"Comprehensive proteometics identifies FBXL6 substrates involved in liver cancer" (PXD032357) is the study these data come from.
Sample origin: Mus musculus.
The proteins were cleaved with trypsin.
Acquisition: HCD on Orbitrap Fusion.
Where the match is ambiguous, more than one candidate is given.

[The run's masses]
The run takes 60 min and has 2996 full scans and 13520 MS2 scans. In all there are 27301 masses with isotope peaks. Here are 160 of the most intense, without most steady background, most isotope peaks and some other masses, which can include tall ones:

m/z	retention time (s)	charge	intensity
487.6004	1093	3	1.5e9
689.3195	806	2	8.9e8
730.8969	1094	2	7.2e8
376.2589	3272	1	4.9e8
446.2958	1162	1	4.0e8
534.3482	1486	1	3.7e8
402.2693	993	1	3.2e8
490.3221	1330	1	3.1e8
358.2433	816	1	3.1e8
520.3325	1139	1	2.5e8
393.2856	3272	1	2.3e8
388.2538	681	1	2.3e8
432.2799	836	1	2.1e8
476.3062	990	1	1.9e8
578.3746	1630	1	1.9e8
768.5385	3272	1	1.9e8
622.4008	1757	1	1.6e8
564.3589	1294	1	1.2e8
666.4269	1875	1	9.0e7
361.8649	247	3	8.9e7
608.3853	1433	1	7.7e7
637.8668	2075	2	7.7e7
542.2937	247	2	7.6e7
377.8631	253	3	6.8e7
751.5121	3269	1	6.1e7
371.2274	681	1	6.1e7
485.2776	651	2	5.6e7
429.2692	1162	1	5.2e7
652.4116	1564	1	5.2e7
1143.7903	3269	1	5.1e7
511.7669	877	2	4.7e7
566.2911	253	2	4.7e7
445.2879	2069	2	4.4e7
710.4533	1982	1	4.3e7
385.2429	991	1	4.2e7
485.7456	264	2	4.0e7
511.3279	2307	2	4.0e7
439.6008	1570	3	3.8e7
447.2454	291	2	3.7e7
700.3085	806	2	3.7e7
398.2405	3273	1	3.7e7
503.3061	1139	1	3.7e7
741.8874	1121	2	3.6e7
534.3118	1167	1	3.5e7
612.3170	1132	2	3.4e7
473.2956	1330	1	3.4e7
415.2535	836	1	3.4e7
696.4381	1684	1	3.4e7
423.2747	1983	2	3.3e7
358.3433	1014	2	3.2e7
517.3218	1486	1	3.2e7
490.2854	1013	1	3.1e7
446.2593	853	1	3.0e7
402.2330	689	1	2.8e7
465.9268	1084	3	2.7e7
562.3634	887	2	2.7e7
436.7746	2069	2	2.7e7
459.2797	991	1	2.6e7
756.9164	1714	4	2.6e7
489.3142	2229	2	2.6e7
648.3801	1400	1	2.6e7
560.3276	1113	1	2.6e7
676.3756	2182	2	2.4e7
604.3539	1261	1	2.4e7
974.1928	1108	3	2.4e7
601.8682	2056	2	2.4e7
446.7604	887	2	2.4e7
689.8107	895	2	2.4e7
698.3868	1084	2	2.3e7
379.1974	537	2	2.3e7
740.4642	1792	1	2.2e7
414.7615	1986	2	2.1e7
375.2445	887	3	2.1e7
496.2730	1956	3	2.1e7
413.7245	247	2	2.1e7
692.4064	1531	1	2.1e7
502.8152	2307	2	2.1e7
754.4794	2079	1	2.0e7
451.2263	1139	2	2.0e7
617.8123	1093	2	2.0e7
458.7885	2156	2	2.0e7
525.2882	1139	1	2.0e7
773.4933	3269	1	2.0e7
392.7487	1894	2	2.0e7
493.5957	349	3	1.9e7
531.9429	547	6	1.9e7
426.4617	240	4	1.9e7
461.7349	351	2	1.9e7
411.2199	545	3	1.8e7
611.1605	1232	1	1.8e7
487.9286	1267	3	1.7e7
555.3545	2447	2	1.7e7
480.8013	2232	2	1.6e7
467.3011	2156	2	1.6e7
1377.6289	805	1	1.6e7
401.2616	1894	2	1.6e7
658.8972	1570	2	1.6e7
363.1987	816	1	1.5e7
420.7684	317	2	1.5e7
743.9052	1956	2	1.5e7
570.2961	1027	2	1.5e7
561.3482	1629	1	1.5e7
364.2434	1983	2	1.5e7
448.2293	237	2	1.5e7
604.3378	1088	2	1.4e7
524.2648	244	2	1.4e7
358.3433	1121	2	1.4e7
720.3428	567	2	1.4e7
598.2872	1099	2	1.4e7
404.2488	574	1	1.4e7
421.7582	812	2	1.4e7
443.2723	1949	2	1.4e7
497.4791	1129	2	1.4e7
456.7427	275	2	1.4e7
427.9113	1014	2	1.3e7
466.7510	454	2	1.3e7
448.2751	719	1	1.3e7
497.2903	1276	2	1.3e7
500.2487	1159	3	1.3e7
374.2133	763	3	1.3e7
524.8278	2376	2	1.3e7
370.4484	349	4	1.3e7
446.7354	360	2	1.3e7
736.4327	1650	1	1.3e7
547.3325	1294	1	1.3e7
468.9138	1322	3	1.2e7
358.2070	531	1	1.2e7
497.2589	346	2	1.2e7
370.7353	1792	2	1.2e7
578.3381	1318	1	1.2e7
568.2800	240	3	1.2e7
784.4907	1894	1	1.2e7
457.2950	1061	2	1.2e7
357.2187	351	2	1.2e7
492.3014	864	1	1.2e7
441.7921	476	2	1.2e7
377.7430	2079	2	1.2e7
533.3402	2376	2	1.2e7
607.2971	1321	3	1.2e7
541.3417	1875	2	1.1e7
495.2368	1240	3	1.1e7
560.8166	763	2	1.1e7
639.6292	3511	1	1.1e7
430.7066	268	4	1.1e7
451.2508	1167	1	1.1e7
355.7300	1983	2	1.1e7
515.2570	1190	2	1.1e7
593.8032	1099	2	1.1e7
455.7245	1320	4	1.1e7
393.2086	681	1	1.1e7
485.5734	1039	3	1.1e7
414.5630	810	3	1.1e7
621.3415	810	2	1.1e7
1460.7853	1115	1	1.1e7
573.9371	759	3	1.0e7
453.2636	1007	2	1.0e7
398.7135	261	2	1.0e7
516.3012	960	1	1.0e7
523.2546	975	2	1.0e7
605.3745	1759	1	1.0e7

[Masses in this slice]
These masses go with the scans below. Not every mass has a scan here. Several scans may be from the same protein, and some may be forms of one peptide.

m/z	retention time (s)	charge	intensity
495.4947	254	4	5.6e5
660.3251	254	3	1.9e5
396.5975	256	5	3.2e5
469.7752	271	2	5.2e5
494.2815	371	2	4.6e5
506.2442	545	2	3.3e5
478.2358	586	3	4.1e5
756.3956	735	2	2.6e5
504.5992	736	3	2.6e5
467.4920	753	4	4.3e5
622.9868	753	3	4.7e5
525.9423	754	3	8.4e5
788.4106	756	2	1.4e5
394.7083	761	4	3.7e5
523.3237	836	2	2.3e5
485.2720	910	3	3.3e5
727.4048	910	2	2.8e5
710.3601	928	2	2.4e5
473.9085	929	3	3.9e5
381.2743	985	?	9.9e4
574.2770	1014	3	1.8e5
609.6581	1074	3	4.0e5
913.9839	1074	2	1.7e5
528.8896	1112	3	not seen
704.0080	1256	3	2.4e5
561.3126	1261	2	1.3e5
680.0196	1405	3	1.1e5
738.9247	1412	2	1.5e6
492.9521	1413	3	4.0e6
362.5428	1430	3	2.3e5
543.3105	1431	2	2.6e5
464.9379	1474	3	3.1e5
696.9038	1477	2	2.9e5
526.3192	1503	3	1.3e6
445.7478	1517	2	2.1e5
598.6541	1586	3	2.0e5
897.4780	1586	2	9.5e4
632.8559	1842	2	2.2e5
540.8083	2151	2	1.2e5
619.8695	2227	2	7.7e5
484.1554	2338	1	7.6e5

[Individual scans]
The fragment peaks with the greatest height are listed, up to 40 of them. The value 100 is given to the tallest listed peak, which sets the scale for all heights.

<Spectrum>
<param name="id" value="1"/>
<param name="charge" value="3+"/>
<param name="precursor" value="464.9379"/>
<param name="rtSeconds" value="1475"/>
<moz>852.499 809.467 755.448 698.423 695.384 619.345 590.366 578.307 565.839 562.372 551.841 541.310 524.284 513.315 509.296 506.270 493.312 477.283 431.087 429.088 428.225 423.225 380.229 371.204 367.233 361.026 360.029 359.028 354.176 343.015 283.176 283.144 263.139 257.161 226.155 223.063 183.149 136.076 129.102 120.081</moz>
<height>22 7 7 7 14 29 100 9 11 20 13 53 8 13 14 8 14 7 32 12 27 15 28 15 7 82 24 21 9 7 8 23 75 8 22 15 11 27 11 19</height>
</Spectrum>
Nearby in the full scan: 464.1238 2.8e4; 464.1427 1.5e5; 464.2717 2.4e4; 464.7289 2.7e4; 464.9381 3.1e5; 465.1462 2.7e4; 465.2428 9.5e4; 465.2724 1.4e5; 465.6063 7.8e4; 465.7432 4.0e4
Rank 1: K[GG]QGIPGPKPLPF
Confidence: 99%
Fragment ions:
ion	m/z
immonium F	120.081
y2	263.139
int GPK	283.176
b2-NH3	354.176
b2	371.204
int PGPK	380.229
b3	428.225
int PGPKP	477.283
b9(2+)	509.296
a4	513.315
b4-NH3	524.284
b4	541.310
b10(2+)	565.839
int PGPKPL	590.366
b6	695.384
y6	698.423
y7	755.448
y8	852.499

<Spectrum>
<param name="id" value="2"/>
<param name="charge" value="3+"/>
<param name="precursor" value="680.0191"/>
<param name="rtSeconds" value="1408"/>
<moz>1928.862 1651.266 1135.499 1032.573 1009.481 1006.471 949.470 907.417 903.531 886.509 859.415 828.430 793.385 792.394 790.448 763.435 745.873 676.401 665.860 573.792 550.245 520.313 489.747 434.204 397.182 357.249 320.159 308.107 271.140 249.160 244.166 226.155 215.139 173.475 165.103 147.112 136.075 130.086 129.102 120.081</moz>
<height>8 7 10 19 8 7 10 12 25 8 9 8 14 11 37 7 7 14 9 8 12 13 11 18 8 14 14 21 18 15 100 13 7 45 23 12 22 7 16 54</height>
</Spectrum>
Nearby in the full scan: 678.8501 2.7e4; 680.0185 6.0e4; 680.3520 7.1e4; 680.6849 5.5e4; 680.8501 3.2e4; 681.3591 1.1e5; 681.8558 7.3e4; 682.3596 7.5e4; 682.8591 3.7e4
Rank 1: FC[Carbamidomethyl]K[GG]K[GG]DVELNGVYIPK
Confidence: 90%
Fragment ions:
ion	m/z
immonium F	120.081
y1-H2O	129.102
y1-NH3	130.086
immonium Y	136.075
y1	147.112
y2-H2O	226.155
y2	244.166
int NGV	271.140
b2	308.107
int GVY	320.159
y3	357.249
int NGVY	434.204
y4	520.313
b3	550.245
y6	676.401
y7	790.448
y8-NH3	886.509
y8	903.531
b5	907.417
b6	1006.471
y9	1032.573

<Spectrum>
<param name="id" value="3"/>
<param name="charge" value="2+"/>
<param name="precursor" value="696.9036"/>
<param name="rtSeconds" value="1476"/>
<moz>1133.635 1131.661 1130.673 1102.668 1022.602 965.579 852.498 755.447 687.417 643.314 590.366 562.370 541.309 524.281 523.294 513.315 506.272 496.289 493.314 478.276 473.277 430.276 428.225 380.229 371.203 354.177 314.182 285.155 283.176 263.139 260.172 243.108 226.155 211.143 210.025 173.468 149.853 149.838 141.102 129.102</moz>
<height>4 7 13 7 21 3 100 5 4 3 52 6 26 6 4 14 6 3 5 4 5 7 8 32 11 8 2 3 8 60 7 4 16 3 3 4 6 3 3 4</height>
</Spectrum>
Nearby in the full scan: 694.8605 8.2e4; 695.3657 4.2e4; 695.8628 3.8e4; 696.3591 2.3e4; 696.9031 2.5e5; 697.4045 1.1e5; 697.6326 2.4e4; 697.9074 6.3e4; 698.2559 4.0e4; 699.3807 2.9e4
Same neutral mass as scan 1, in a different charge state and at about the same time. Recurring here: that scan's b2, b3, b4, y2, y7 and y8.
Rank 1: K[GG]QGIPGPKPLPF
Confidence: 99%
Fragment ions:
ion	m/z
int IP	211.143
int PK	226.155
y2	263.139
int GPK	283.176
b2-NH3	354.177
b2	371.203
int PGPK	380.229
b3	428.225
y4	473.277
a4	513.315
b4-H2O	523.294
b4-NH3	524.281
b4	541.309
int PGPKPL	590.366
y7	755.447
y8	852.498
y9	965.579
y10	1022.602
a10	1102.668
b10	1130.673
y11-NH3	1133.635

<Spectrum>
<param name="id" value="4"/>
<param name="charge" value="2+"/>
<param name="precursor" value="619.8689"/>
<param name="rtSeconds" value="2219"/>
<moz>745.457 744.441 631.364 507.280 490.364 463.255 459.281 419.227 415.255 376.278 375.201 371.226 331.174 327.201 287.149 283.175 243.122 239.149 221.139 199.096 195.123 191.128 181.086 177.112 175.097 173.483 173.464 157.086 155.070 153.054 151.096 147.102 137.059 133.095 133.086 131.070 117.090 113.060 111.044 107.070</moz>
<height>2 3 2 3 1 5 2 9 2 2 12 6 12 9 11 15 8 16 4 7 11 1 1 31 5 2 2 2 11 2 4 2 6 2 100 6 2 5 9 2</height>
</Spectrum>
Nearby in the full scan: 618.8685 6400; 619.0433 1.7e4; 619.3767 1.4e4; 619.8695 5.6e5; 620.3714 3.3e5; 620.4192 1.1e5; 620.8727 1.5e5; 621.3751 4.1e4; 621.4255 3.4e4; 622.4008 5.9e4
Rank 1: no reliable match

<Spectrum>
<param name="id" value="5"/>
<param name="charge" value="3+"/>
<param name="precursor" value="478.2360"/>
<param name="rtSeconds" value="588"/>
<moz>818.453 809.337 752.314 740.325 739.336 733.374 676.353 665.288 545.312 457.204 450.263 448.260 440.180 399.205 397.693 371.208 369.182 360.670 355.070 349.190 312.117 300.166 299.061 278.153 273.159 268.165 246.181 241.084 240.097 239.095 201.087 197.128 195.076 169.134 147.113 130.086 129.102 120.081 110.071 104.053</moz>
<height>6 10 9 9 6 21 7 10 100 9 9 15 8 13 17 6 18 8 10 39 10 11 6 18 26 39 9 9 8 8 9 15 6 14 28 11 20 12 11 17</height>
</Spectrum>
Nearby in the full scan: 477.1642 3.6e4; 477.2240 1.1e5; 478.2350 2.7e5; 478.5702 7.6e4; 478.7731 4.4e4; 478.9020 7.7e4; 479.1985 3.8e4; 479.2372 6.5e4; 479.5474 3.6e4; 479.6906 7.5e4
Rank 1: QEAEK[GG]GMPVAMK
Confidence: 99%
Fragment ions:
ion	m/z
immonium M	104.053
y1-H2O	129.102
y1-NH3	130.086
y1	147.113
int PV-CO	169.134
int PV	197.128
int EA	201.087
b2-H2O	240.097
b2-NH3	241.084
int PVA	268.165
y5(2+)	273.159
y2	278.153
int K[GG]G	300.166
b3-NH3	312.117
y3	349.190
int MPVA	399.205
b4-H2O	440.180
y4	448.260
y5	545.312
y6	676.353
y7	733.374
b6-H2O	739.336
b6-NH3	740.325

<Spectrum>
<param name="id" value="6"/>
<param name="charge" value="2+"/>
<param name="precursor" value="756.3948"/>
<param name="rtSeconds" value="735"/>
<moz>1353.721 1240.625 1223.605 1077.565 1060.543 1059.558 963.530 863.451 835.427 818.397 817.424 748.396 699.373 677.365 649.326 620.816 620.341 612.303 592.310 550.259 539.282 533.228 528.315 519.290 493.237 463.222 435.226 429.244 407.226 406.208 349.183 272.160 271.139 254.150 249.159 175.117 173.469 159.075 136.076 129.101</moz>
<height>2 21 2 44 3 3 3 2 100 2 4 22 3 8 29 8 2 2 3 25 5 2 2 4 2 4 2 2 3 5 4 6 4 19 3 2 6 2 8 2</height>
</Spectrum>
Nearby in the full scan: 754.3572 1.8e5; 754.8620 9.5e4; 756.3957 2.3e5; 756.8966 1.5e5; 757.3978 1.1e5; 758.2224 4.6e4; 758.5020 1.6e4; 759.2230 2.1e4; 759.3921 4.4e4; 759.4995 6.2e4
Rank 1: ASLYK[GG]SVVSNSSR
Confidence: 99%
Fragment ions:
ion	m/z
immonium Y	136.076
b2	159.075
y1	175.117
b3-H2O	254.150
b3	272.160
y3	349.183
int YK[GG]	406.208
a4	407.226
int K[GG]SV	429.244
b4	435.226
y4	463.222
int YK[GG]S	493.237
int LYK[GG]	519.290
int K[GG]SVV	528.315
y5-NH3	533.228
y9(2+)	539.282
y5	550.259
int YK[GG]SV	592.310
y10-NH3(2+)	612.303
y10(2+)	620.816
y6	649.326
b5	677.365
y7	748.396
y8-H2O	817.424
y8-NH3	818.397
y8	835.427
b7	863.451
y9-H2O	1059.558
y9-NH3	1060.543
y9	1077.565
y10-NH3	1223.605
y10	1240.625
y11	1353.721

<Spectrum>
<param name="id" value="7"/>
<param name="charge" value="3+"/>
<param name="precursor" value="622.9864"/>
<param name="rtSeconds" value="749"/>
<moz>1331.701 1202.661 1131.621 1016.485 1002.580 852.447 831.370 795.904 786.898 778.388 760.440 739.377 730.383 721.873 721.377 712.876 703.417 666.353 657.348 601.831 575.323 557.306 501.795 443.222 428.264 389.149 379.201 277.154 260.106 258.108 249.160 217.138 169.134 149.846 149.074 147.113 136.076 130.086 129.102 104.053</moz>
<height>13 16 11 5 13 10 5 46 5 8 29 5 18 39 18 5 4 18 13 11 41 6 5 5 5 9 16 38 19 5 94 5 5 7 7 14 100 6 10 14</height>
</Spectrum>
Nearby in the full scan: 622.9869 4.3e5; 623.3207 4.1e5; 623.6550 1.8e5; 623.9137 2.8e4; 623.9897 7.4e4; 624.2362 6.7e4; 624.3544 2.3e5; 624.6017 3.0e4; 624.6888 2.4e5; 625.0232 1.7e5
Rank 1: YLMQEAEK[GG]GKPVTMK
Confidence: 99%
Fragment ions:
ion	m/z
immonium M	104.053
y1-H2O	129.102
y1-NH3	130.086
immonium Y	136.076
y1	147.113
a2	249.160
int QE	258.108
int MQ	260.106
b2	277.154
y3	379.201
int MQE	389.149
int K[GG]GK	428.264
int AEK[GG]	443.222
y8(2+)	501.795
int EK[GG]GK	557.306
y5	575.323
y10(2+)	601.831
y11-H2O(2+)	657.348
y11(2+)	666.353
y6	703.417
y12-H2O(2+)	721.377
y12-NH3(2+)	721.873
y12(2+)	730.383
y7	760.440
b13-NH3(2+)	786.898
y13(2+)	795.904
y14(2+)	852.447
y8	1002.580
y9	1131.621
y10	1202.661
y11	1331.701

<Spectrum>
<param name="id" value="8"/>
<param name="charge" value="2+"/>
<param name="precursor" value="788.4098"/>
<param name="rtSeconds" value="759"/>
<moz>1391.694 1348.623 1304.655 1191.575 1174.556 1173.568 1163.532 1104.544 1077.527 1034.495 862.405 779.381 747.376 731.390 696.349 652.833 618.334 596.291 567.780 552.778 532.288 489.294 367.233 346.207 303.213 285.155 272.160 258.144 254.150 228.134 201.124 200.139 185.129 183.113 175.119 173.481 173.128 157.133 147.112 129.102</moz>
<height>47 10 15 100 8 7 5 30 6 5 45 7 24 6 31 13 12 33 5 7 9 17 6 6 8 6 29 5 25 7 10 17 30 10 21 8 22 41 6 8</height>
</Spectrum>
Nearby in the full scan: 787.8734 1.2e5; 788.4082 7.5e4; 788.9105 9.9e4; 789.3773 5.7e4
Rank 1: AISISK[GG]DEEWKR
Confidence: 99%
Fragment ions:
ion	m/z
a2	157.133
int IS-CO	173.128
y1	175.119
int IS-H2O	183.113
b2	185.129
int IS	201.124
b3-H2O	254.150
b3	272.160
y2	303.213
b4-H2O	367.233
y3	489.294
y7(2+)	552.778
y8(2+)	596.291
y4	618.334
y9(2+)	652.833
y10(2+)	696.349
y5	747.376
y6	862.405
y7	1104.544
y8-H2O	1173.568
y8-NH3	1174.556
y8	1191.575
y9	1304.655
y10	1391.694

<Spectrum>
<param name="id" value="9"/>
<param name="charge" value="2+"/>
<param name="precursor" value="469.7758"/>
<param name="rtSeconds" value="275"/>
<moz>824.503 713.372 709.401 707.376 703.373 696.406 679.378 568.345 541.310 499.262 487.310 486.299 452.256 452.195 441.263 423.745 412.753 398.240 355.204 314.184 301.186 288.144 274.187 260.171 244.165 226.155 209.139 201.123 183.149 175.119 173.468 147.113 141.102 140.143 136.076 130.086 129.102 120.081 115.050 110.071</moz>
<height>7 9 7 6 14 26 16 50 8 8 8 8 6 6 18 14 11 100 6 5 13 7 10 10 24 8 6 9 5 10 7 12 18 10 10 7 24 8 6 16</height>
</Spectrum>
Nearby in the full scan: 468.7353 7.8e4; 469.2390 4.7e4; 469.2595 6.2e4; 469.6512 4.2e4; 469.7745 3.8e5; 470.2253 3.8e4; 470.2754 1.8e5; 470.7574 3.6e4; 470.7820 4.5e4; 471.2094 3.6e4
Compared with scan 1, the neutral mass is about 454.25 Da lighter. The peaks in common include that scan's b4. Shifted by that mass: scan 1's y6 to 244.165 (y2 here), y7 to 301.186 (y3 here), y8 to 398.240 (y4 here).
Rank 1: K[GG]QGIPGPK
Confidence: 99%
Fragment ions:
ion	m/z
y1-H2O	129.102
y1-NH3	130.086
y1	147.113
y2-H2O	226.155
y2	244.165
y3	301.186
y4	398.240
b4	541.310
y6	568.345
y7-NH3	679.378
y7	696.406

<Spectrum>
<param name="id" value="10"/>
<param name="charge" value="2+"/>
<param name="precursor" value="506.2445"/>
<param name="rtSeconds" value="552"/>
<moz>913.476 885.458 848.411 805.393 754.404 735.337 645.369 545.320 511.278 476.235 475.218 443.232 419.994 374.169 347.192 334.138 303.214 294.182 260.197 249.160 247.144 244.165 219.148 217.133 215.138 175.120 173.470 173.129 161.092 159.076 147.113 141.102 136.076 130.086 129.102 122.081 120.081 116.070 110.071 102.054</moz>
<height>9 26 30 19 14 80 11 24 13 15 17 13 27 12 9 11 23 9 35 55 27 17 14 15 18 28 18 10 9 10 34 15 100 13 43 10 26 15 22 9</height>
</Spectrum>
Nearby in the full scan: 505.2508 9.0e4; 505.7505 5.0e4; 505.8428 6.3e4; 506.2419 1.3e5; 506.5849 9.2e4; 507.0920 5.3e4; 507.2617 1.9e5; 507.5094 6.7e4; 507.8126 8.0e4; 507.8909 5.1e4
Relative to scan 7, this peptide measures about 855.46 Da lighter. Recurring here: that scan's y1. Moved by the same mass: scan 7's y10 to 347.192 (y3 here), y11 to 476.235 (y4 here).
Rank 1: YLMQEAEK
Confidence: 98%
Fragment ions:
ion	m/z
immonium E	102.054
y1-H2O	129.102
y1-NH3	130.086
immonium Y	136.076
y1	147.113
a2	249.160
y3	347.192
y4	476.235
y6	735.337
y7	848.411

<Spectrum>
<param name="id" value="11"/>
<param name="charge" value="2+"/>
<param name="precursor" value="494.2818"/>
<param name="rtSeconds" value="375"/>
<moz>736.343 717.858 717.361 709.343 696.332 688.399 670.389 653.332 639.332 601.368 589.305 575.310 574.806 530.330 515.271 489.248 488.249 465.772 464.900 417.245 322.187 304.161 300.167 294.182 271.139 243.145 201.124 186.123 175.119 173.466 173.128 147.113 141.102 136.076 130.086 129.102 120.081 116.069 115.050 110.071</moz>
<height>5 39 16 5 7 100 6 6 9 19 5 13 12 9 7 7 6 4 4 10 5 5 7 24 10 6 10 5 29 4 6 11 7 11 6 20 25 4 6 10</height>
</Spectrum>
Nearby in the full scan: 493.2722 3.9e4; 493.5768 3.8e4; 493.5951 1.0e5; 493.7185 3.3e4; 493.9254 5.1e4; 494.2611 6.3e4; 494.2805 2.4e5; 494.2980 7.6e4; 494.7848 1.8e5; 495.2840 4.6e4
Rank 1: GK[GG]SALLER
Confidence: 99%
Fragment ions:
ion	m/z
y1	175.119
b2	300.167
y2	304.161
y3	417.245
y7(2+)	465.772
y4	530.330
y5	601.368
y6-H2O	670.389
y6	688.399

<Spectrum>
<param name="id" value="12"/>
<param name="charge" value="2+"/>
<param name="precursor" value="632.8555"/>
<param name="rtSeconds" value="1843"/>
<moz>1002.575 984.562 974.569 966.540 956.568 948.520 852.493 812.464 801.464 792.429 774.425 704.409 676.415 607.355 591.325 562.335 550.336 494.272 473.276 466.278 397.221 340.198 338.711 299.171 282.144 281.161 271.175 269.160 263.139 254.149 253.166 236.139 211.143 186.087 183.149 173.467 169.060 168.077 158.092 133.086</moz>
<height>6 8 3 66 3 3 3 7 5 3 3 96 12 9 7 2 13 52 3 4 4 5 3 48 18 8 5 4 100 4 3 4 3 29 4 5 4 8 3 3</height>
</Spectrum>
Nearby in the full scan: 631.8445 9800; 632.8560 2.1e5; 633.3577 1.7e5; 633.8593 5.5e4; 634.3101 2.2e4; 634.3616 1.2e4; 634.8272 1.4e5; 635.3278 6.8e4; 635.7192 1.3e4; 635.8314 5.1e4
Compared with scan 3, this peptide measures about 128.10 Da lighter. Shared peaks include that scan's y2 and y4. Shifted by that mass: scan 3's b10 to 1002.575 (b9 here).
Rank 1: QGIPGPK[GG]PLPF
Confidence: 99%
Fragment ions:
ion	m/z
a2	158.092
b2-H2O	168.077
b2-NH3	169.060
int IP-CO	183.149
b2	186.087
int IP	211.143
y2	263.139
a3	271.175
b3-H2O	281.161
b3-NH3	282.144
b3	299.171
int PK[GG]	340.198
int GPK[GG]	397.221
y4	473.276
int PGPK[GG]	494.272
int PK[GG]PL	550.336
int PGPK[GG]P	591.325
int PGPK[GG]PL	704.409
b7-H2O	774.425
b7	792.429
y6	812.464
y8	966.540
b9-H2O	984.562
b9	1002.575

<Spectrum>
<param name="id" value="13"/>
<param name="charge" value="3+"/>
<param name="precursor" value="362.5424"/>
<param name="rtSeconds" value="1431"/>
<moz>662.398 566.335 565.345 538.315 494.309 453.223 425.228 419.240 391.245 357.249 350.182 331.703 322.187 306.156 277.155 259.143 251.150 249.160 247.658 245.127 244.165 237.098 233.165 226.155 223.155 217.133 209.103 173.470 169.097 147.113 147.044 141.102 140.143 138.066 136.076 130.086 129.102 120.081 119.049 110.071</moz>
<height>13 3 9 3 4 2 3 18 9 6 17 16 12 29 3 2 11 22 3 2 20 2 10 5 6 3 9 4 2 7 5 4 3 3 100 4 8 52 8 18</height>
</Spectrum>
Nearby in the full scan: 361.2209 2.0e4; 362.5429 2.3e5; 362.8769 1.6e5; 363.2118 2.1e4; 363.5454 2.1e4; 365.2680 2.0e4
Rank 1: YIFPAHLPK
Confidence: 99%
Fragment ions:
ion	m/z
immonium H	110.071
immonium F	120.081
y1-H2O	129.102
y1-NH3	130.086
immonium Y	136.076
int PA-CO	141.102
y1	147.113
int PA	169.097
int AH	209.103
int FP-CO	217.133
int HL-CO	223.155
y2-H2O	226.155
y2	244.165
int FP	245.127
y4(2+)	247.658
a2	249.160
int HL	251.150
b2-H2O	259.143
b2	277.155
int PAH	306.156
int AHL	322.187
y6(2+)	331.703
y3	357.249
int PAHL	419.240
int FPAH	453.223
y4	494.309
y5	565.345
y6	662.398

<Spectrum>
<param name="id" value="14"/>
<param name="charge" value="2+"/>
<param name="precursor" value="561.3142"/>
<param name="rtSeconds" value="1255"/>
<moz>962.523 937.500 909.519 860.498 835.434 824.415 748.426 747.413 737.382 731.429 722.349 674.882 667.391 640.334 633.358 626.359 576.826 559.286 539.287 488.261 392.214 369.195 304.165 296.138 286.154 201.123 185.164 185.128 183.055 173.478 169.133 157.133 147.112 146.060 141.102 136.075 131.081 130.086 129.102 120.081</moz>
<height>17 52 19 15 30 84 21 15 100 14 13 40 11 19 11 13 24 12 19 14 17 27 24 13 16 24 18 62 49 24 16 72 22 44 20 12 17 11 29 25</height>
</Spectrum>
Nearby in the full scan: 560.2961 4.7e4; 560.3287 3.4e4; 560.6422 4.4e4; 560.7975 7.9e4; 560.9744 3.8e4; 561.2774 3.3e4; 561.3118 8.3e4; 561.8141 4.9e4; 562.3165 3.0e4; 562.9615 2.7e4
Rank 1: ALLSPTFTSGK
Confidence: 99%
Fragment ions:
ion	m/z
immonium F	120.081
y1-H2O	129.102
y1-NH3	130.086
y1	147.112
a2	157.133
b2	185.128
int LS	201.123
y7(2+)	369.195
y4	392.214
y5	539.287
y6	640.334
y7	737.382
y8	824.415
y9	937.500

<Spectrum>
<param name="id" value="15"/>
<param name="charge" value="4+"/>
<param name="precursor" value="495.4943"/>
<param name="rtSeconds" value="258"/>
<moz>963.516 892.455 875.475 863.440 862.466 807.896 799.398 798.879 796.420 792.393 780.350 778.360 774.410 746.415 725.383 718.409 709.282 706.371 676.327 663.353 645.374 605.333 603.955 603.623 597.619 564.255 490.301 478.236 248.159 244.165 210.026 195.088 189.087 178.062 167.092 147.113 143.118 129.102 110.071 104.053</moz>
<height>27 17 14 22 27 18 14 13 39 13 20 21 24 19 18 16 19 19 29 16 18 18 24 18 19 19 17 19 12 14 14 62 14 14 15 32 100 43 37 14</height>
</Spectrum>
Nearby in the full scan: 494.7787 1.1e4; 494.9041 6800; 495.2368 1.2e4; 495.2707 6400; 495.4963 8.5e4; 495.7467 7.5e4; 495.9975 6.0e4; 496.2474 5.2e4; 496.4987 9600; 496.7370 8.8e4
Rank 1: GIGHEEGGAAHTGVTDK[GG]TK
Confidence: 99%
Fragment ions:
ion	m/z
immonium H	110.071
y1-H2O	129.102
a2	143.118
y1	147.113
y2	248.159
y3	490.301
y17(3+)	603.623
y17(3+) iso1	603.955
y4	605.333
y5	706.371
y15-H2O(2+)	798.879
y15(2+)	807.896
y7	862.466
y8	963.516

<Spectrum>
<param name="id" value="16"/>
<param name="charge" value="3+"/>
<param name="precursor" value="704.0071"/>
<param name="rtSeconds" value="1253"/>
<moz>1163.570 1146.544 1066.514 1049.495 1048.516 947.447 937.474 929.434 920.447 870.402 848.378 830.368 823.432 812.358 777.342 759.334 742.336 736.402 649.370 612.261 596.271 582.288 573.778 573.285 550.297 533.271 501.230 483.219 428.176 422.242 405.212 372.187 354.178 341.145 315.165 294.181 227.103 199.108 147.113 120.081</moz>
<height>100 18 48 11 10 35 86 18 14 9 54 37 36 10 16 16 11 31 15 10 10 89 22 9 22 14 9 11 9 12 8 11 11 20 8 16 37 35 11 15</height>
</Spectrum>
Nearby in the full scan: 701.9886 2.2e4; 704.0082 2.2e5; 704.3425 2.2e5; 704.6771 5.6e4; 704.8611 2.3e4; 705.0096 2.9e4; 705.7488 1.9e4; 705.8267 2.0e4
Rank 1: EK[GG]EEFAVPENSSVQQFK
Confidence: 99%
Fragment ions:
ion	m/z
immonium F	120.081
y1	147.113
int PE-CO	199.108
int PE	227.103
y2	294.181
int SVQ	315.165
int PEN	341.145
b2-H2O	354.178
b2	372.187
y3-NH3	405.212
y3	422.242
int PENS	428.176
b3-H2O	483.219
b3	501.230
y4-NH3	533.271
y4	550.297
y10-H2O(2+)	573.285
y10-NH3(2+)	573.778
y10(2+)	582.288
b4-H2O	612.261
y5	649.370
y6	736.402
b5-H2O	759.334
b5	777.342
y7	823.432
b6-H2O	830.368
b6	848.378
y8-NH3	920.447
b7-H2O	929.434
y8	937.474
b7	947.447
y9-NH3	1049.495
y9	1066.514
y10-NH3	1146.544
y10	1163.570

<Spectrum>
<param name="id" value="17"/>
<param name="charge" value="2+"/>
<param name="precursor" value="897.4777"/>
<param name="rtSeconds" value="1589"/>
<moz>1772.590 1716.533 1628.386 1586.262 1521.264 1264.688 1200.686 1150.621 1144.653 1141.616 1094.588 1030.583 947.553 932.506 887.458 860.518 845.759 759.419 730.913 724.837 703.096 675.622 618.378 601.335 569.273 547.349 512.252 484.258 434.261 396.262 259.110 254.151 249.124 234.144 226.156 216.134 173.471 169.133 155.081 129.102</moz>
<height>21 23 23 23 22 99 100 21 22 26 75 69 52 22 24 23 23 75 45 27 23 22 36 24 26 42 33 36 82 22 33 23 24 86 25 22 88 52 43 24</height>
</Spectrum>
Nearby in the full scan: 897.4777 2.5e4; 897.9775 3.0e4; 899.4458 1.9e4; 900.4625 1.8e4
Rank 1: EFGPVGIM[Oxidation]SK[GG]AISISK
Confidence: 99%
Fragment ions:
ion	m/z
y1-H2O	129.102
int GP	155.081
y2-H2O	216.134
y2	234.144
a2	249.124
int GPV	254.151
b2-H2O	259.110
y4	434.261
b5-H2O	512.252
y5	547.349
b6-H2O	569.273
y6	618.378
y13(2+)	730.913
y14(2+)	759.419
y7	860.518
y8	947.553
y9-CH4SO	1030.583
y9	1094.588
y11-CH4SO	1200.686
y11	1264.688

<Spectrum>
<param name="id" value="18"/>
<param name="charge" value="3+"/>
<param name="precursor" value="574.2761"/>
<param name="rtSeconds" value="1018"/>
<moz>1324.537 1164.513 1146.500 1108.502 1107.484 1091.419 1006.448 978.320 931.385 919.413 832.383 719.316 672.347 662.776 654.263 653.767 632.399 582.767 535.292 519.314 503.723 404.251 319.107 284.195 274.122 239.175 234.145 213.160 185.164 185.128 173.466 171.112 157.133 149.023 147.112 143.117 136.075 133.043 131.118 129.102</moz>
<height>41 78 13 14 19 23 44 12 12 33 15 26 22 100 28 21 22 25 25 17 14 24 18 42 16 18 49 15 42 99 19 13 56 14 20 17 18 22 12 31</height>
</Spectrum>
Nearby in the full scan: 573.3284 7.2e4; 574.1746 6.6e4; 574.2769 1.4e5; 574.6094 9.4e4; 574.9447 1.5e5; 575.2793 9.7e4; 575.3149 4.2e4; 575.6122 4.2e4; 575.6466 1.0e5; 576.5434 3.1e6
Rank 1: LAVIC[Carbamidomethyl]GTSSC[Carbamidomethyl]HMGISK
Confidence: 99%
Fragment ions:
ion	m/z
y1-H2O	129.102
immonium C(cam)	133.043
int AV-CO	143.117
y1	147.112
a2	157.133
int AV	171.112
b2	185.128
int VI-CO	185.164
int VI	213.160
y2	234.145
int IC[Carbamidomethyl]	274.122
b3	284.195
int C[Carbamidomethyl]GT	319.107
y4	404.251
y9(2+)	503.723
y5	535.292
y11(2+)	582.767
y12-H2O(2+)	653.767
y12-NH3(2+)	654.263
y12(2+)	662.776
y6	672.347
y13(2+)	719.316
y7	832.383
y8	919.413
y9	1006.448
y10	1107.484
y11-H2O	1146.500
y11	1164.513
y12	1324.537

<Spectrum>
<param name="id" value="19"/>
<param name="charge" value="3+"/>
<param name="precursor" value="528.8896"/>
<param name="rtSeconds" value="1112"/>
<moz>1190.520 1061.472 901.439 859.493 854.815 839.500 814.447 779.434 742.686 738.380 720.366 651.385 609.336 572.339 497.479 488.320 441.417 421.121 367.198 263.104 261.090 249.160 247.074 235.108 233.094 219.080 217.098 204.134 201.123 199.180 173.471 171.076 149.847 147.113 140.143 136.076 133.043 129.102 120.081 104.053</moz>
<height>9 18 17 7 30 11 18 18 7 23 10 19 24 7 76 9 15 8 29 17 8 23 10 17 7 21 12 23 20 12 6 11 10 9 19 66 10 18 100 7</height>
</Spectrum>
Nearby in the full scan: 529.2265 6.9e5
Rank 1: FDMEC[Carbamidomethyl]YEK[GG]YGK selected as M+1
Confidence: 99%
Fragment ions:
ion	m/z
immonium M	104.053
immonium F	120.081
y1-H2O	129.102
immonium C(cam)	133.043
immonium Y	136.076
y1	147.113
y2	204.134
int DM-CO	219.080
int ME-CO	233.094
a2	235.108
int DM	247.074
int ME	261.090
b2	263.104
y3	367.198
int MEC[Carbamidomethyl]	421.121
y4	609.336
y5-H2O	720.366
y5	738.380
y6	901.439
y7	1061.472
y8	1190.520

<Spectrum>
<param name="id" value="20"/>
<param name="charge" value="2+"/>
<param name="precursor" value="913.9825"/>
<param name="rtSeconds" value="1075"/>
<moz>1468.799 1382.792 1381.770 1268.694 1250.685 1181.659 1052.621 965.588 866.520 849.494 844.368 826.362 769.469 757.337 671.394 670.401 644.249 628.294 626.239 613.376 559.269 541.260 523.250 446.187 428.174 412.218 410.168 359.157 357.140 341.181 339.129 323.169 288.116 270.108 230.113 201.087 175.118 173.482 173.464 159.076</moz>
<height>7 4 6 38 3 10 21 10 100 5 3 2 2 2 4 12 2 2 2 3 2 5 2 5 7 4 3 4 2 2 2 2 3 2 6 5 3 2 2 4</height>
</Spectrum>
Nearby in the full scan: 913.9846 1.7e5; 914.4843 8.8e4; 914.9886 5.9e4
Rank 1: SAAESISESVPVGPK[GG]VR
Confidence: 99%
Fragment ions:
ion	m/z
b2	159.076
y1	175.118
int AE	201.087
b3	230.113
int AES-H2O	270.108
int AES	288.116
b4	359.157
b5-H2O	428.174
b5	446.187
b6-H2O	541.260
b6	559.269
y4	613.376
b7-H2O	628.294
y5	670.401
b8-H2O	757.337
y6	769.469
b9-H2O	844.368
y7-NH3	849.494
y7	866.520
y8	965.588
y9	1052.621
y10	1181.659
y11-H2O	1250.685
y11	1268.694
y12	1381.770
y13	1468.799

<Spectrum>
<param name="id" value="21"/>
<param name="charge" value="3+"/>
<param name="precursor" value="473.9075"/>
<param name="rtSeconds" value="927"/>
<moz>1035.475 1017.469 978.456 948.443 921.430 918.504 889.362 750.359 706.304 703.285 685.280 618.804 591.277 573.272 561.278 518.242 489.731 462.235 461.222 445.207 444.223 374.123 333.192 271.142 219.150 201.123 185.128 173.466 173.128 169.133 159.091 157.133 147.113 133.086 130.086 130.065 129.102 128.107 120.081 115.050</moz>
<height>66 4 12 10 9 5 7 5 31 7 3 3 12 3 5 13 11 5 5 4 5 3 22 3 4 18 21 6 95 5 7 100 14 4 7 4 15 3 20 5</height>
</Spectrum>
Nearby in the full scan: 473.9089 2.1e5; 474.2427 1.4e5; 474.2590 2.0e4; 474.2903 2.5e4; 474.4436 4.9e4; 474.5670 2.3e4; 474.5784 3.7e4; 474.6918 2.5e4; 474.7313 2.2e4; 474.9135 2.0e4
Compared with scan 8, this peptide measures about 156.10 Da lighter. The peaks in common include scan 8's b2. Shifted by that mass: that scan's y2 to 147.113 (y1 here), y3 to 333.192 (y2 here), y4 to 462.235 (y3 here), y5 to 591.277 (y4 here), y6 to 706.304 (y5 here).
Rank 1: AISISK[GG]DEEWK
Confidence: 99%
Fragment ions:
ion	m/z
y1-H2O	129.102
y1-NH3	130.086
y1	147.113
a2	157.133
immonium W	159.091
int IS-CO	173.128
b2	185.128
int IS	201.123
y2	333.192
y3-H2O	444.223
y3-NH3	445.207
y3	462.235
y7(2+)	518.242
y4-H2O	573.272
y4	591.277
y5	706.304
y6	948.443
y7-H2O	1017.469
y7	1035.475

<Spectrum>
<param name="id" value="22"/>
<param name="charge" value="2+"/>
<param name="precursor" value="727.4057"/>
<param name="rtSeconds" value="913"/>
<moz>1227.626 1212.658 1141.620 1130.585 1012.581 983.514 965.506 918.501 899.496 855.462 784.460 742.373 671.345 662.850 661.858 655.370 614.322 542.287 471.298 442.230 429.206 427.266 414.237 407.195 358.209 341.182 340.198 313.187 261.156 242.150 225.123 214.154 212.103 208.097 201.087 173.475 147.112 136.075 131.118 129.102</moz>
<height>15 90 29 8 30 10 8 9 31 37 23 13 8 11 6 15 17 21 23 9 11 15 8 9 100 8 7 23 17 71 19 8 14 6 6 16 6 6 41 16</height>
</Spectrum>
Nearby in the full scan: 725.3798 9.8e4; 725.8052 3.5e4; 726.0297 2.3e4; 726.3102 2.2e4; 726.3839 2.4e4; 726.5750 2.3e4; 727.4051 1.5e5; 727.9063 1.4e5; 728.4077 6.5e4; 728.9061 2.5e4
Rank 1: LQAEIDK[GG]ALPNK
Confidence: 99%
Fragment ions:
ion	m/z
y1-H2O	129.102
y1	147.112
int AE	201.087
int PN	212.103
a2	214.154
b2-NH3	225.123
b2	242.150
y2	261.156
b3	313.187
y3-H2O	340.198
y3-NH3	341.182
y3	358.209
a4	414.237
int K[GG]AL	427.266
int DK[GG]A	429.206
b4	442.230
y4	471.298
y11-H2O(2+)	661.858
y6	784.460
y7	899.496
b8-H2O	965.506
b8	983.514
y8	1012.581
y9	1141.620
y10	1212.658

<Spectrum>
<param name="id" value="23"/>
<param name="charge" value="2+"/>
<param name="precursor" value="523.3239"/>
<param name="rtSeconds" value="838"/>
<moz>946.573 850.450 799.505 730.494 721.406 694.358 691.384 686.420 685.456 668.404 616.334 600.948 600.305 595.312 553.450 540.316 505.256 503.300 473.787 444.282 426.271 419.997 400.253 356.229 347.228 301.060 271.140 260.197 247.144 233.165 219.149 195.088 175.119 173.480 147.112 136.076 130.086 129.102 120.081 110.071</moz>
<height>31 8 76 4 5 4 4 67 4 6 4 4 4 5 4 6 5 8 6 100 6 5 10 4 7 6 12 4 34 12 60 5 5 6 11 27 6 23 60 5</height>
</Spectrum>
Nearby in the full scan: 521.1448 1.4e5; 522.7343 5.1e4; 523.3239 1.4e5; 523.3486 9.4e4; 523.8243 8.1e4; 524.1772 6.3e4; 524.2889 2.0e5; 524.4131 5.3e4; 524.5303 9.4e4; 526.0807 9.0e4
Rank 1: VFIK[GG]PSIK
Confidence: 99%
Fragment ions:
ion	m/z
immonium F	120.081
y1-H2O	129.102
y1-NH3	130.086
y1	147.112
a2	219.149
b2	247.144
y2	260.197
y3	347.228
int IK[GG]	356.229
y6(2+)	400.253
y4-H2O	426.271
y4	444.282
y7(2+)	473.787
int FIK[GG]	503.300
int IK[GG]PS	540.316
y5-H2O	668.404
y5	686.420
y6	799.505
y7	946.573

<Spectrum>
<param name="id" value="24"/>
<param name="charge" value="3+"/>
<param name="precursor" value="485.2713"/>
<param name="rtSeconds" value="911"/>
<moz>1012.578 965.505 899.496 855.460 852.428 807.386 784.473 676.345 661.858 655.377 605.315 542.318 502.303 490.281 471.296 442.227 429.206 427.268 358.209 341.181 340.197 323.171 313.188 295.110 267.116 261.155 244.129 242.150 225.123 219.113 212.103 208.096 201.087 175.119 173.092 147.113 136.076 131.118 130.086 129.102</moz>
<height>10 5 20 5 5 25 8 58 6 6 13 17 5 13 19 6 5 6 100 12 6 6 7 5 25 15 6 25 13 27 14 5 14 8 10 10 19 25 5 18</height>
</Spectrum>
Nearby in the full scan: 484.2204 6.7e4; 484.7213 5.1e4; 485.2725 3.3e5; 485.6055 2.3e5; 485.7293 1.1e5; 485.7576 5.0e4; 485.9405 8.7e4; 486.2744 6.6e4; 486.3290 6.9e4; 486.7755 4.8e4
Same neutral mass as scan 22, at another charge and at about the same time. The peaks in common include that scan's b4, y1, y2, y3, y4, y6, y7 and y8.
Rank 1: LQAEIDK[GG]ALPNK
Confidence: 99%
Fragment ions:
ion	m/z
y1-H2O	129.102
y1-NH3	130.086
y1	147.113
int AE-CO	173.092
int AE	201.087
int PN	212.103
b2-NH3	225.123
b2	242.150
y2-NH3	244.129
y2	261.155
b3	313.188
y3-H2O	340.197
y3-NH3	341.181
y3	358.209
int K[GG]AL	427.268
b4	442.227
y4	471.296
y11-H2O(2+)	661.858
y6	784.473
y7	899.496
b8-H2O	965.505
y8	1012.578

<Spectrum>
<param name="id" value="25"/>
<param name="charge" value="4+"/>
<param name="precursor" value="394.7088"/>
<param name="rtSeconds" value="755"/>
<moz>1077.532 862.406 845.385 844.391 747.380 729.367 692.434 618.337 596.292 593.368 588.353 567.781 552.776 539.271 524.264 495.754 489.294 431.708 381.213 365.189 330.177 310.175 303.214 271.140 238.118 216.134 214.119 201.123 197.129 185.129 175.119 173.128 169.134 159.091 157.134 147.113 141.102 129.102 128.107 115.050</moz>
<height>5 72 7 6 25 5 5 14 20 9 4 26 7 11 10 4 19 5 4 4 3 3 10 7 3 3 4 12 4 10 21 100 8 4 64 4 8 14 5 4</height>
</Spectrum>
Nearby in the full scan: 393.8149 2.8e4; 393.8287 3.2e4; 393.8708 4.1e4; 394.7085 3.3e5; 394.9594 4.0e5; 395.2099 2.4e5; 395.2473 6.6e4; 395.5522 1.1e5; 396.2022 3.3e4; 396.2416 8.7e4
The same neutral mass as scan 8, in a different charge state and at about the same time. Recurring here: that scan's y1, y2, y3, y4, y5, y6, y7(2+) and y8(2+).
Rank 1: AISISK[GG]DEEWKR
Confidence: 99%
Fragment ions:
ion	m/z
a2	157.134
immonium W	159.091
int IS-CO	173.128
y1	175.119
b2	185.129
int IS	201.123
y2	303.214
int SK[GG]	330.177
y5-H2O(2+)	365.189
y6(2+)	431.708
y3	489.294
y7(2+)	552.776
y8(2+)	596.292
y4	618.337
y5-H2O	729.367
y5	747.380
y6-H2O	844.391
y6-NH3	845.385
y6	862.406

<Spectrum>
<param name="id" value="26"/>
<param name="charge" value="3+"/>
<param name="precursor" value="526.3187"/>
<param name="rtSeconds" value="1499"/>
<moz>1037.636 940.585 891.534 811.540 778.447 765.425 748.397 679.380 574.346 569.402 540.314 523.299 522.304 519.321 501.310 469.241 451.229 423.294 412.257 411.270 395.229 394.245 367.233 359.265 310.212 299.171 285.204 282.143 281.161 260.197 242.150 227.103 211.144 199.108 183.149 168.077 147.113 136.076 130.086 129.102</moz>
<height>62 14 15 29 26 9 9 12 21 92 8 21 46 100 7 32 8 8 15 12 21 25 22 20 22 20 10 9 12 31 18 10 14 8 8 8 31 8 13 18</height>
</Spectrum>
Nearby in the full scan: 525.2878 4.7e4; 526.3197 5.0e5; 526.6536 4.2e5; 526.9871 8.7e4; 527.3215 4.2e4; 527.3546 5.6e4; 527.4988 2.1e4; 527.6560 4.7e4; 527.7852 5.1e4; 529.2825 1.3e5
Rank 1: QGLLQPEK[GG]PIVLK
Confidence: 50%
Other contenders: QGILQPEK[GG]PIVLK (confidence 50%)
Mass alone cannot separate the I and L versions.
Fragment ions (best match):
ion	m/z
y1-H2O	129.102
y1-NH3	130.086
y1	147.113
b2-H2O	168.077
int PI-CO	183.149
int PE-CO	199.108
int PI	211.144
int PE	227.103
int LQ	242.150
y2	260.197
b3-H2O	281.161
b3-NH3	282.143
y5(2+)	285.204
b3	299.171
int PIV	310.212
y3	359.265
b4-H2O	394.245
b4-NH3	395.229
b4	412.257
int PIVL	423.294
int PEK[GG]-H2O	451.229
int PEK[GG]	469.241
y8(2+)	519.321
b5-H2O	522.304
b5	540.314
y5	569.402
y9-H2O(2+)	574.346
int PEK[GG]PI	679.380
b7-H2O	748.397
int PEK[GG]PIV	778.447
y6	811.540
y7	940.585
y8	1037.636

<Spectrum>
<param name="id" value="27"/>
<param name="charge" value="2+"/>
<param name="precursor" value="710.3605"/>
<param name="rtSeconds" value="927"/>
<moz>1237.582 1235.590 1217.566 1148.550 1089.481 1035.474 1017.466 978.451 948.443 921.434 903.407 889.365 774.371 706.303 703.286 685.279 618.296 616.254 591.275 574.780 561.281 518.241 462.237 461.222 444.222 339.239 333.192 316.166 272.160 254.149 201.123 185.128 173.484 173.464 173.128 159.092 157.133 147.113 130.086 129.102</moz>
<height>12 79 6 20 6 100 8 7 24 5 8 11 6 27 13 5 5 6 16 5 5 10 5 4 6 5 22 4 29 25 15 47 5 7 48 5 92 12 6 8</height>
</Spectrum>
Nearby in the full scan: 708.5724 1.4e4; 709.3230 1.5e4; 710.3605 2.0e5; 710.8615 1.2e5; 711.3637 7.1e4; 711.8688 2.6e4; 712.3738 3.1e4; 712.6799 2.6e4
Same neutral mass as scan 21, in a different charge state and at about the same time. Recurring here: scan 21's y1, y2, y3, y4, y5, y6, y7 and y7(2+).
Rank 1: AISISK[GG]DEEWK
Confidence: 99%
Fragment ions:
ion	m/z
y1-H2O	129.102
y1-NH3	130.086
y1	147.113
a2	157.133
immonium W	159.092
int IS-CO	173.128
b2	185.128
int IS	201.123
b3-H2O	254.149
b3	272.160
y2-NH3	316.166
y2	333.192
y3-H2O	444.222
y3	462.237
y7(2+)	518.241
y8(2+)	574.780
y4	591.275
int K[GG]DEE	616.254
y9(2+)	618.296
y5	706.303
y6	948.443
y7-H2O	1017.466
y7	1035.474
y8	1148.550
y9	1235.590

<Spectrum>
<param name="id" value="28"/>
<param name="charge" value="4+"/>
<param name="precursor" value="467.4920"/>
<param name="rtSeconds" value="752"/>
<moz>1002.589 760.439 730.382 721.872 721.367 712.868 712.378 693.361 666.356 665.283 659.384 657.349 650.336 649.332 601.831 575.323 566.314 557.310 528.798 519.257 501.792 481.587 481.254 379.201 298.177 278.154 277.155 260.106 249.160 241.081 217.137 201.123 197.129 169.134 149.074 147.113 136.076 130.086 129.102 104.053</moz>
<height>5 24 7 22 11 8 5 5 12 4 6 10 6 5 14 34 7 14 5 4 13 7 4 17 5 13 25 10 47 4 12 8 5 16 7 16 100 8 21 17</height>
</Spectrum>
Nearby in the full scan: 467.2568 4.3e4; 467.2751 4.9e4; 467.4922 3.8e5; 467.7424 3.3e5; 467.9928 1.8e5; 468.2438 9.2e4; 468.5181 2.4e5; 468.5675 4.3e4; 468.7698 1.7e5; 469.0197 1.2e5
Same neutral mass as scan 7, in a different charge state and at about the same time. Recurring here: scan 7's y1, y3, y5, y7, y8(2+), y10(2+), y11(2+) and y12(2+).
Rank 1: YLMQEAEK[GG]GKPVTMK
Confidence: 98%
Fragment ions:
ion	m/z
immonium M	104.053
y1-H2O	129.102
y1-NH3	130.086
immonium Y	136.076
y1	147.113
int PV-CO	169.134
int PV	197.129
int VT	201.123
a2	249.160
int MQ	260.106
b2	277.155
y2	278.154
int PVT	298.177
y3	379.201
y8(2+)	501.792
y5-H2O	557.310
y9(2+)	566.314
y5	575.323
y10(2+)	601.831
y11-H2O(2+)	657.349
y11(2+)	666.356
y12-NH3(2+)	721.872
y12(2+)	730.382
y7	760.439

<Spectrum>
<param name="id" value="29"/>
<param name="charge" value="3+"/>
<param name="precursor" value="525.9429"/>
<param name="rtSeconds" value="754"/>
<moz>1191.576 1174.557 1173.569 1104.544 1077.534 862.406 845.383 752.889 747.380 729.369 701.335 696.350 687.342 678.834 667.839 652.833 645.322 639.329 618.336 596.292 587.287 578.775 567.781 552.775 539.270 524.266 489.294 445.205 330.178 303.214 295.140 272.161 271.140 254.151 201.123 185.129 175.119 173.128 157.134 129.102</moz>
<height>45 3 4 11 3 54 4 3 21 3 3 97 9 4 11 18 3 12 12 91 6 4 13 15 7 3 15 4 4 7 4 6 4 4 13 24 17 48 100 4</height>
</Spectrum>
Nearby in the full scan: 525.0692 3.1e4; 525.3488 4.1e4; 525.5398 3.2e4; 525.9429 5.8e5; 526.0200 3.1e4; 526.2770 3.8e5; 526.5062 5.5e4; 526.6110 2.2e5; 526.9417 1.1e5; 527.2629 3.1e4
Same neutral mass as scan 25, in a different charge state and at about the same time. The peaks in common include scan 25's y1, y2, y3, y4, y5, y6, y7(2+) and y8(2+).
Rank 1: AISISK[GG]DEEWKR
Confidence: 99%
Fragment ions:
ion	m/z
a2	157.134
int IS-CO	173.128
y1	175.119
b2	185.129
int IS	201.123
b3-H2O	254.151
b3	272.161
y2	303.214
int SK[GG]	330.178
int SK[GG]D	445.205
y3	489.294
y7(2+)	552.775
y8-H2O(2+)	587.287
y8(2+)	596.292
y4	618.336
y9(2+)	652.833
y10-H2O(2+)	687.342
y10(2+)	696.350
y5-H2O	729.369
y5	747.380
y11(2+)	752.889
y6-NH3	845.383
y6	862.406
y7	1104.544
y8-H2O	1173.569
y8-NH3	1174.557
y8	1191.576

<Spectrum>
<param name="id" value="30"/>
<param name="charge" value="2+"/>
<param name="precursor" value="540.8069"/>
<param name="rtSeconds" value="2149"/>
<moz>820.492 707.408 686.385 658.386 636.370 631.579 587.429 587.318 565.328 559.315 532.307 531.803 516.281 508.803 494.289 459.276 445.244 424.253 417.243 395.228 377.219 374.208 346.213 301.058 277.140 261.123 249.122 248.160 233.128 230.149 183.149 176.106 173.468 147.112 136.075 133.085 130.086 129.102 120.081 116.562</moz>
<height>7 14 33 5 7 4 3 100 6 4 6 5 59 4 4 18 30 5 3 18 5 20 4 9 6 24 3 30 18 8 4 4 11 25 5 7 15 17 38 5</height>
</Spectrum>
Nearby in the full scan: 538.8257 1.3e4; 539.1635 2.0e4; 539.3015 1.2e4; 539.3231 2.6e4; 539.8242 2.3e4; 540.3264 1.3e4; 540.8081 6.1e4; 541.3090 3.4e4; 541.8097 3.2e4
Rank 1: K[GG]ISSGVFTK
Confidence: 40%
Fragment ions:
ion	m/z
immonium F	120.081
y1-H2O	129.102
y1-NH3	130.086
y1	147.112
y2-H2O	230.149
y2	248.160
int FT	249.122
y3-H2O	377.219
y3	395.228
y4	494.289
parent-H2O(2+)	531.803
parent-H2O(2+) iso1	532.307
a5	559.315
b5	587.318
a6	658.386
b6	686.385

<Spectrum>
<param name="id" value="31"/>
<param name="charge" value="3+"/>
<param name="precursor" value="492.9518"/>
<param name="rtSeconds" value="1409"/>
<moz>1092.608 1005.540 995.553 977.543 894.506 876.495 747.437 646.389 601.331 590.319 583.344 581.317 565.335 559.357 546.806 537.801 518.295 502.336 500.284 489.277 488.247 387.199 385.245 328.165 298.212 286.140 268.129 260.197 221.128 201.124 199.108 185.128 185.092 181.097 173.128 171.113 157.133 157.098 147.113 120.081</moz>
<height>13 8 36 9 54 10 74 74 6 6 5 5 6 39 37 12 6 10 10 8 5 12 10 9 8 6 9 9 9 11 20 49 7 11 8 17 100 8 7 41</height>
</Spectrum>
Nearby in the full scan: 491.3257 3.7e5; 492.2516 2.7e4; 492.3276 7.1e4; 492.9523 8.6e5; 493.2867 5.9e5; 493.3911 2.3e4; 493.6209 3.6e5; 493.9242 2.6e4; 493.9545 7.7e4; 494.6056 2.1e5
Compared with scan 14, the neutral mass is about 355.22 Da heavier. The peaks in common include that scan's b2 and y1. Shifted by that mass, divided by the ion's charge: scan 14's y4 to 747.437 (y6 here), y5 to 894.506 (y7 here), y6 to 995.553 (y8 here), y7 to 1092.608 (y9 here), y7(2+) to 546.806 (y9(2+) here).
Rank 1: ALLSPTFTSGK[GG]LK
Confidence: 99%
Fragment ions:
ion	m/z
immonium F	120.081
y1	147.113
int SP-CO	157.098
a2	157.133
int PT-CO	171.113
int LS-CO	173.128
int PT-H2O	181.097
int SP	185.092
b2	185.128
int PT	199.108
int LS	201.124
y2	260.197
int SPT-H2O	268.129
int SPT	286.140
b3	298.212
b4	385.245
int SGK[GG]	387.199
int TSGK[GG]	488.247
y8-H2O(2+)	489.277
int SGK[GG]L	500.284
y3	502.336
y9-H2O(2+)	537.801
y9(2+)	546.806
y4	559.357
b6-H2O	565.335
y10-H2O(2+)	581.317
b6	583.344
y10(2+)	590.319
y5	646.389
y6	747.437
y7-H2O	876.495
y7	894.506
y8-H2O	977.543
y8	995.553
y9	1092.608

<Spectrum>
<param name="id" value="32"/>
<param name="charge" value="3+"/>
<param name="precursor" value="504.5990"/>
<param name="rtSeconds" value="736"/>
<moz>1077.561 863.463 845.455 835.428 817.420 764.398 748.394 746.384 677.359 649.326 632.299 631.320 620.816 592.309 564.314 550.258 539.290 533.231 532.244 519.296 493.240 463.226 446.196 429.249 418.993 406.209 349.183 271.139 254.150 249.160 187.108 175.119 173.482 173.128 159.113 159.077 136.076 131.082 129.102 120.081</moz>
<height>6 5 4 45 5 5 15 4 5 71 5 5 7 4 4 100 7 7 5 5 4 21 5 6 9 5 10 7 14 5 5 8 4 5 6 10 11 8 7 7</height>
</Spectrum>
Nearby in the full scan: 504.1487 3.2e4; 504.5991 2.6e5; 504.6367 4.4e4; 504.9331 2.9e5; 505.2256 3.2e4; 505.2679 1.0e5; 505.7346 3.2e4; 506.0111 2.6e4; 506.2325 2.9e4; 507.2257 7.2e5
Same neutral mass as scan 6, in a different charge state and at about the same time. Recurring here: that scan's y4, y5, y6, y7, y8, y9, y9(2+) and y10(2+).
Rank 1: ASLYK[GG]SVVSNSSR
Confidence: 99%
Fragment ions:
ion	m/z
a2	131.082
immonium Y	136.076
b2	159.077
int SV-CO	159.113
y1	175.119
int SV	187.108
b3-H2O	254.150
y3	349.183
int YK[GG]	406.209
int K[GG]SV	429.249
y4-NH3	446.196
y4	463.226
int YK[GG]S	493.240
int LYK[GG]	519.296
y5-H2O	532.244
y5-NH3	533.231
y9(2+)	539.290
y5	550.258
int YK[GG]SV	592.309
y10(2+)	620.816
y6-H2O	631.320
y6-NH3	632.299
y6	649.326
b5	677.359
b6-H2O	746.384
y7	748.394
b6	764.398
y8-H2O	817.420
y8	835.428
b7-H2O	845.455
b7	863.463
y9	1077.561

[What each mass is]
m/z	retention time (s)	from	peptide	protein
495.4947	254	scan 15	GIGHEEGGAAHTGVTDK[GG]TK	a variant or close relative of Iigp1
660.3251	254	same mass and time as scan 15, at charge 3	GIGHEEGGAAHTGVTDK[GG]TK	a variant or close relative of Iigp1
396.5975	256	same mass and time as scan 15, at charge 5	GIGHEEGGAAHTGVTDK[GG]TK	a variant or close relative of Iigp1
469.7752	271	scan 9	K[GG]QGIPGPK	Cyp3a41a (or a close relative)
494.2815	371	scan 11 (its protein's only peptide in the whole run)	GK[GG]SALLER	Trappc5 (rests on one peptide)
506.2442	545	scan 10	YLMQEAEK	Cyp3a41a
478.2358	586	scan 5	QEAEK[GG]GMPVAMK	a variant or close relative of Cyp3a41a
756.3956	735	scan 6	ASLYK[GG]SVVSNSSR	Fmo1
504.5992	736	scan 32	ASLYK[GG]SVVSNSSR	Fmo1
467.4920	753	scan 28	YLMQEAEK[GG]GKPVTMK	Cyp3a41a
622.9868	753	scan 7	YLMQEAEK[GG]GKPVTMK	Cyp3a41a
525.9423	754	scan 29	AISISK[GG]DEEWKR	Cyp3a41a
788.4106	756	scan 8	AISISK[GG]DEEWKR	Cyp3a41a
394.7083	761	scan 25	AISISK[GG]DEEWKR	Cyp3a41a
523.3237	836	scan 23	VFIK[GG]PSIK	Fmo1
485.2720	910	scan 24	LQAEIDK[GG]ALPNK	a variant or close relative of Cyp3a41a
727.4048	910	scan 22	LQAEIDK[GG]ALPNK	a variant or close relative of Cyp3a41a
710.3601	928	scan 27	AISISK[GG]DEEWK	Cyp3a41a
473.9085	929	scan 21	AISISK[GG]DEEWK	Cyp3a41a
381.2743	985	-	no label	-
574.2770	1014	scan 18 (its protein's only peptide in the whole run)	LAVIC[Carbamidomethyl]GTSSC[Carbamidomethyl]HMGISK	Fggy (rests on one peptide)
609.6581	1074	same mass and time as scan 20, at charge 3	SAAESISESVPVGPK[GG]VR	Usp5
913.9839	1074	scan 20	SAAESISESVPVGPK[GG]VR	Usp5
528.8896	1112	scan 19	FDMEC[Carbamidomethyl]YEK[GG]YGK selected as M+1	Cyp3a41a (or a close relative)
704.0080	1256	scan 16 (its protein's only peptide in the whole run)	EK[GG]EEFAVPENSSVQQFK	Ubqln1 (rests on one peptide)
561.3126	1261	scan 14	ALLSPTFTSGK	Cyp3a41a (or a close relative)
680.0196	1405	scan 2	FC[Carbamidomethyl]K[GG]K[GG]DVELNGVYIPK	Cyp3a41a
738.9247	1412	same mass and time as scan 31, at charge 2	ALLSPTFTSGK[GG]LK	Cyp3a41a (or a close relative)
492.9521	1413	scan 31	ALLSPTFTSGK[GG]LK	Cyp3a41a (or a close relative)
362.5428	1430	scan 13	YIFPAHLPK	Fmo1
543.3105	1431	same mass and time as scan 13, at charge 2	YIFPAHLPK	Fmo1
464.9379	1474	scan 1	K[GG]QGIPGPKPLPF	Cyp3a41a (or a close relative)
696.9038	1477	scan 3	K[GG]QGIPGPKPLPF	Cyp3a41a (or a close relative)
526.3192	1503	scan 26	QGLLQPEK[GG]PIVLK (I or L uncertain)	Cyp3a41a (or a close relative)
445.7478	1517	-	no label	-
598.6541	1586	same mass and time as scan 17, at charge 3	EFGPVGIM[Oxidation]SK[GG]AISISK	Cyp3a41a
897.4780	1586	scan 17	EFGPVGIM[Oxidation]SK[GG]AISISK	Cyp3a41a
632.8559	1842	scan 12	QGIPGPK[GG]PLPF	Cyp3a41a (or a close relative)
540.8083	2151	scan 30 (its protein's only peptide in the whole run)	K[GG]ISSGVFTK (only a guess)	Gzmn, if the peptide is right (rests on one peptide)
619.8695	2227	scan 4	no label	-
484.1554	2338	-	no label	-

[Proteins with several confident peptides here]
- Scans 1, 2, 3, 5, 7, 8, 9, 10, 12, 14, 17, 19, 21, 22, 24, 25, 26, 27, 28, 29 and 31: 15 peptides of Cytochrome P450 3A41 (Cyp3a41a, Q9JMA7) or of its close relatives.
- Scans 6, 13, 23 and 32: 3 peptides of Flavin-containing monooxygenase 1 (Fmo1, P50285). These scans cover residues 52-64, 297-304 and 355-363 of its 532 residues.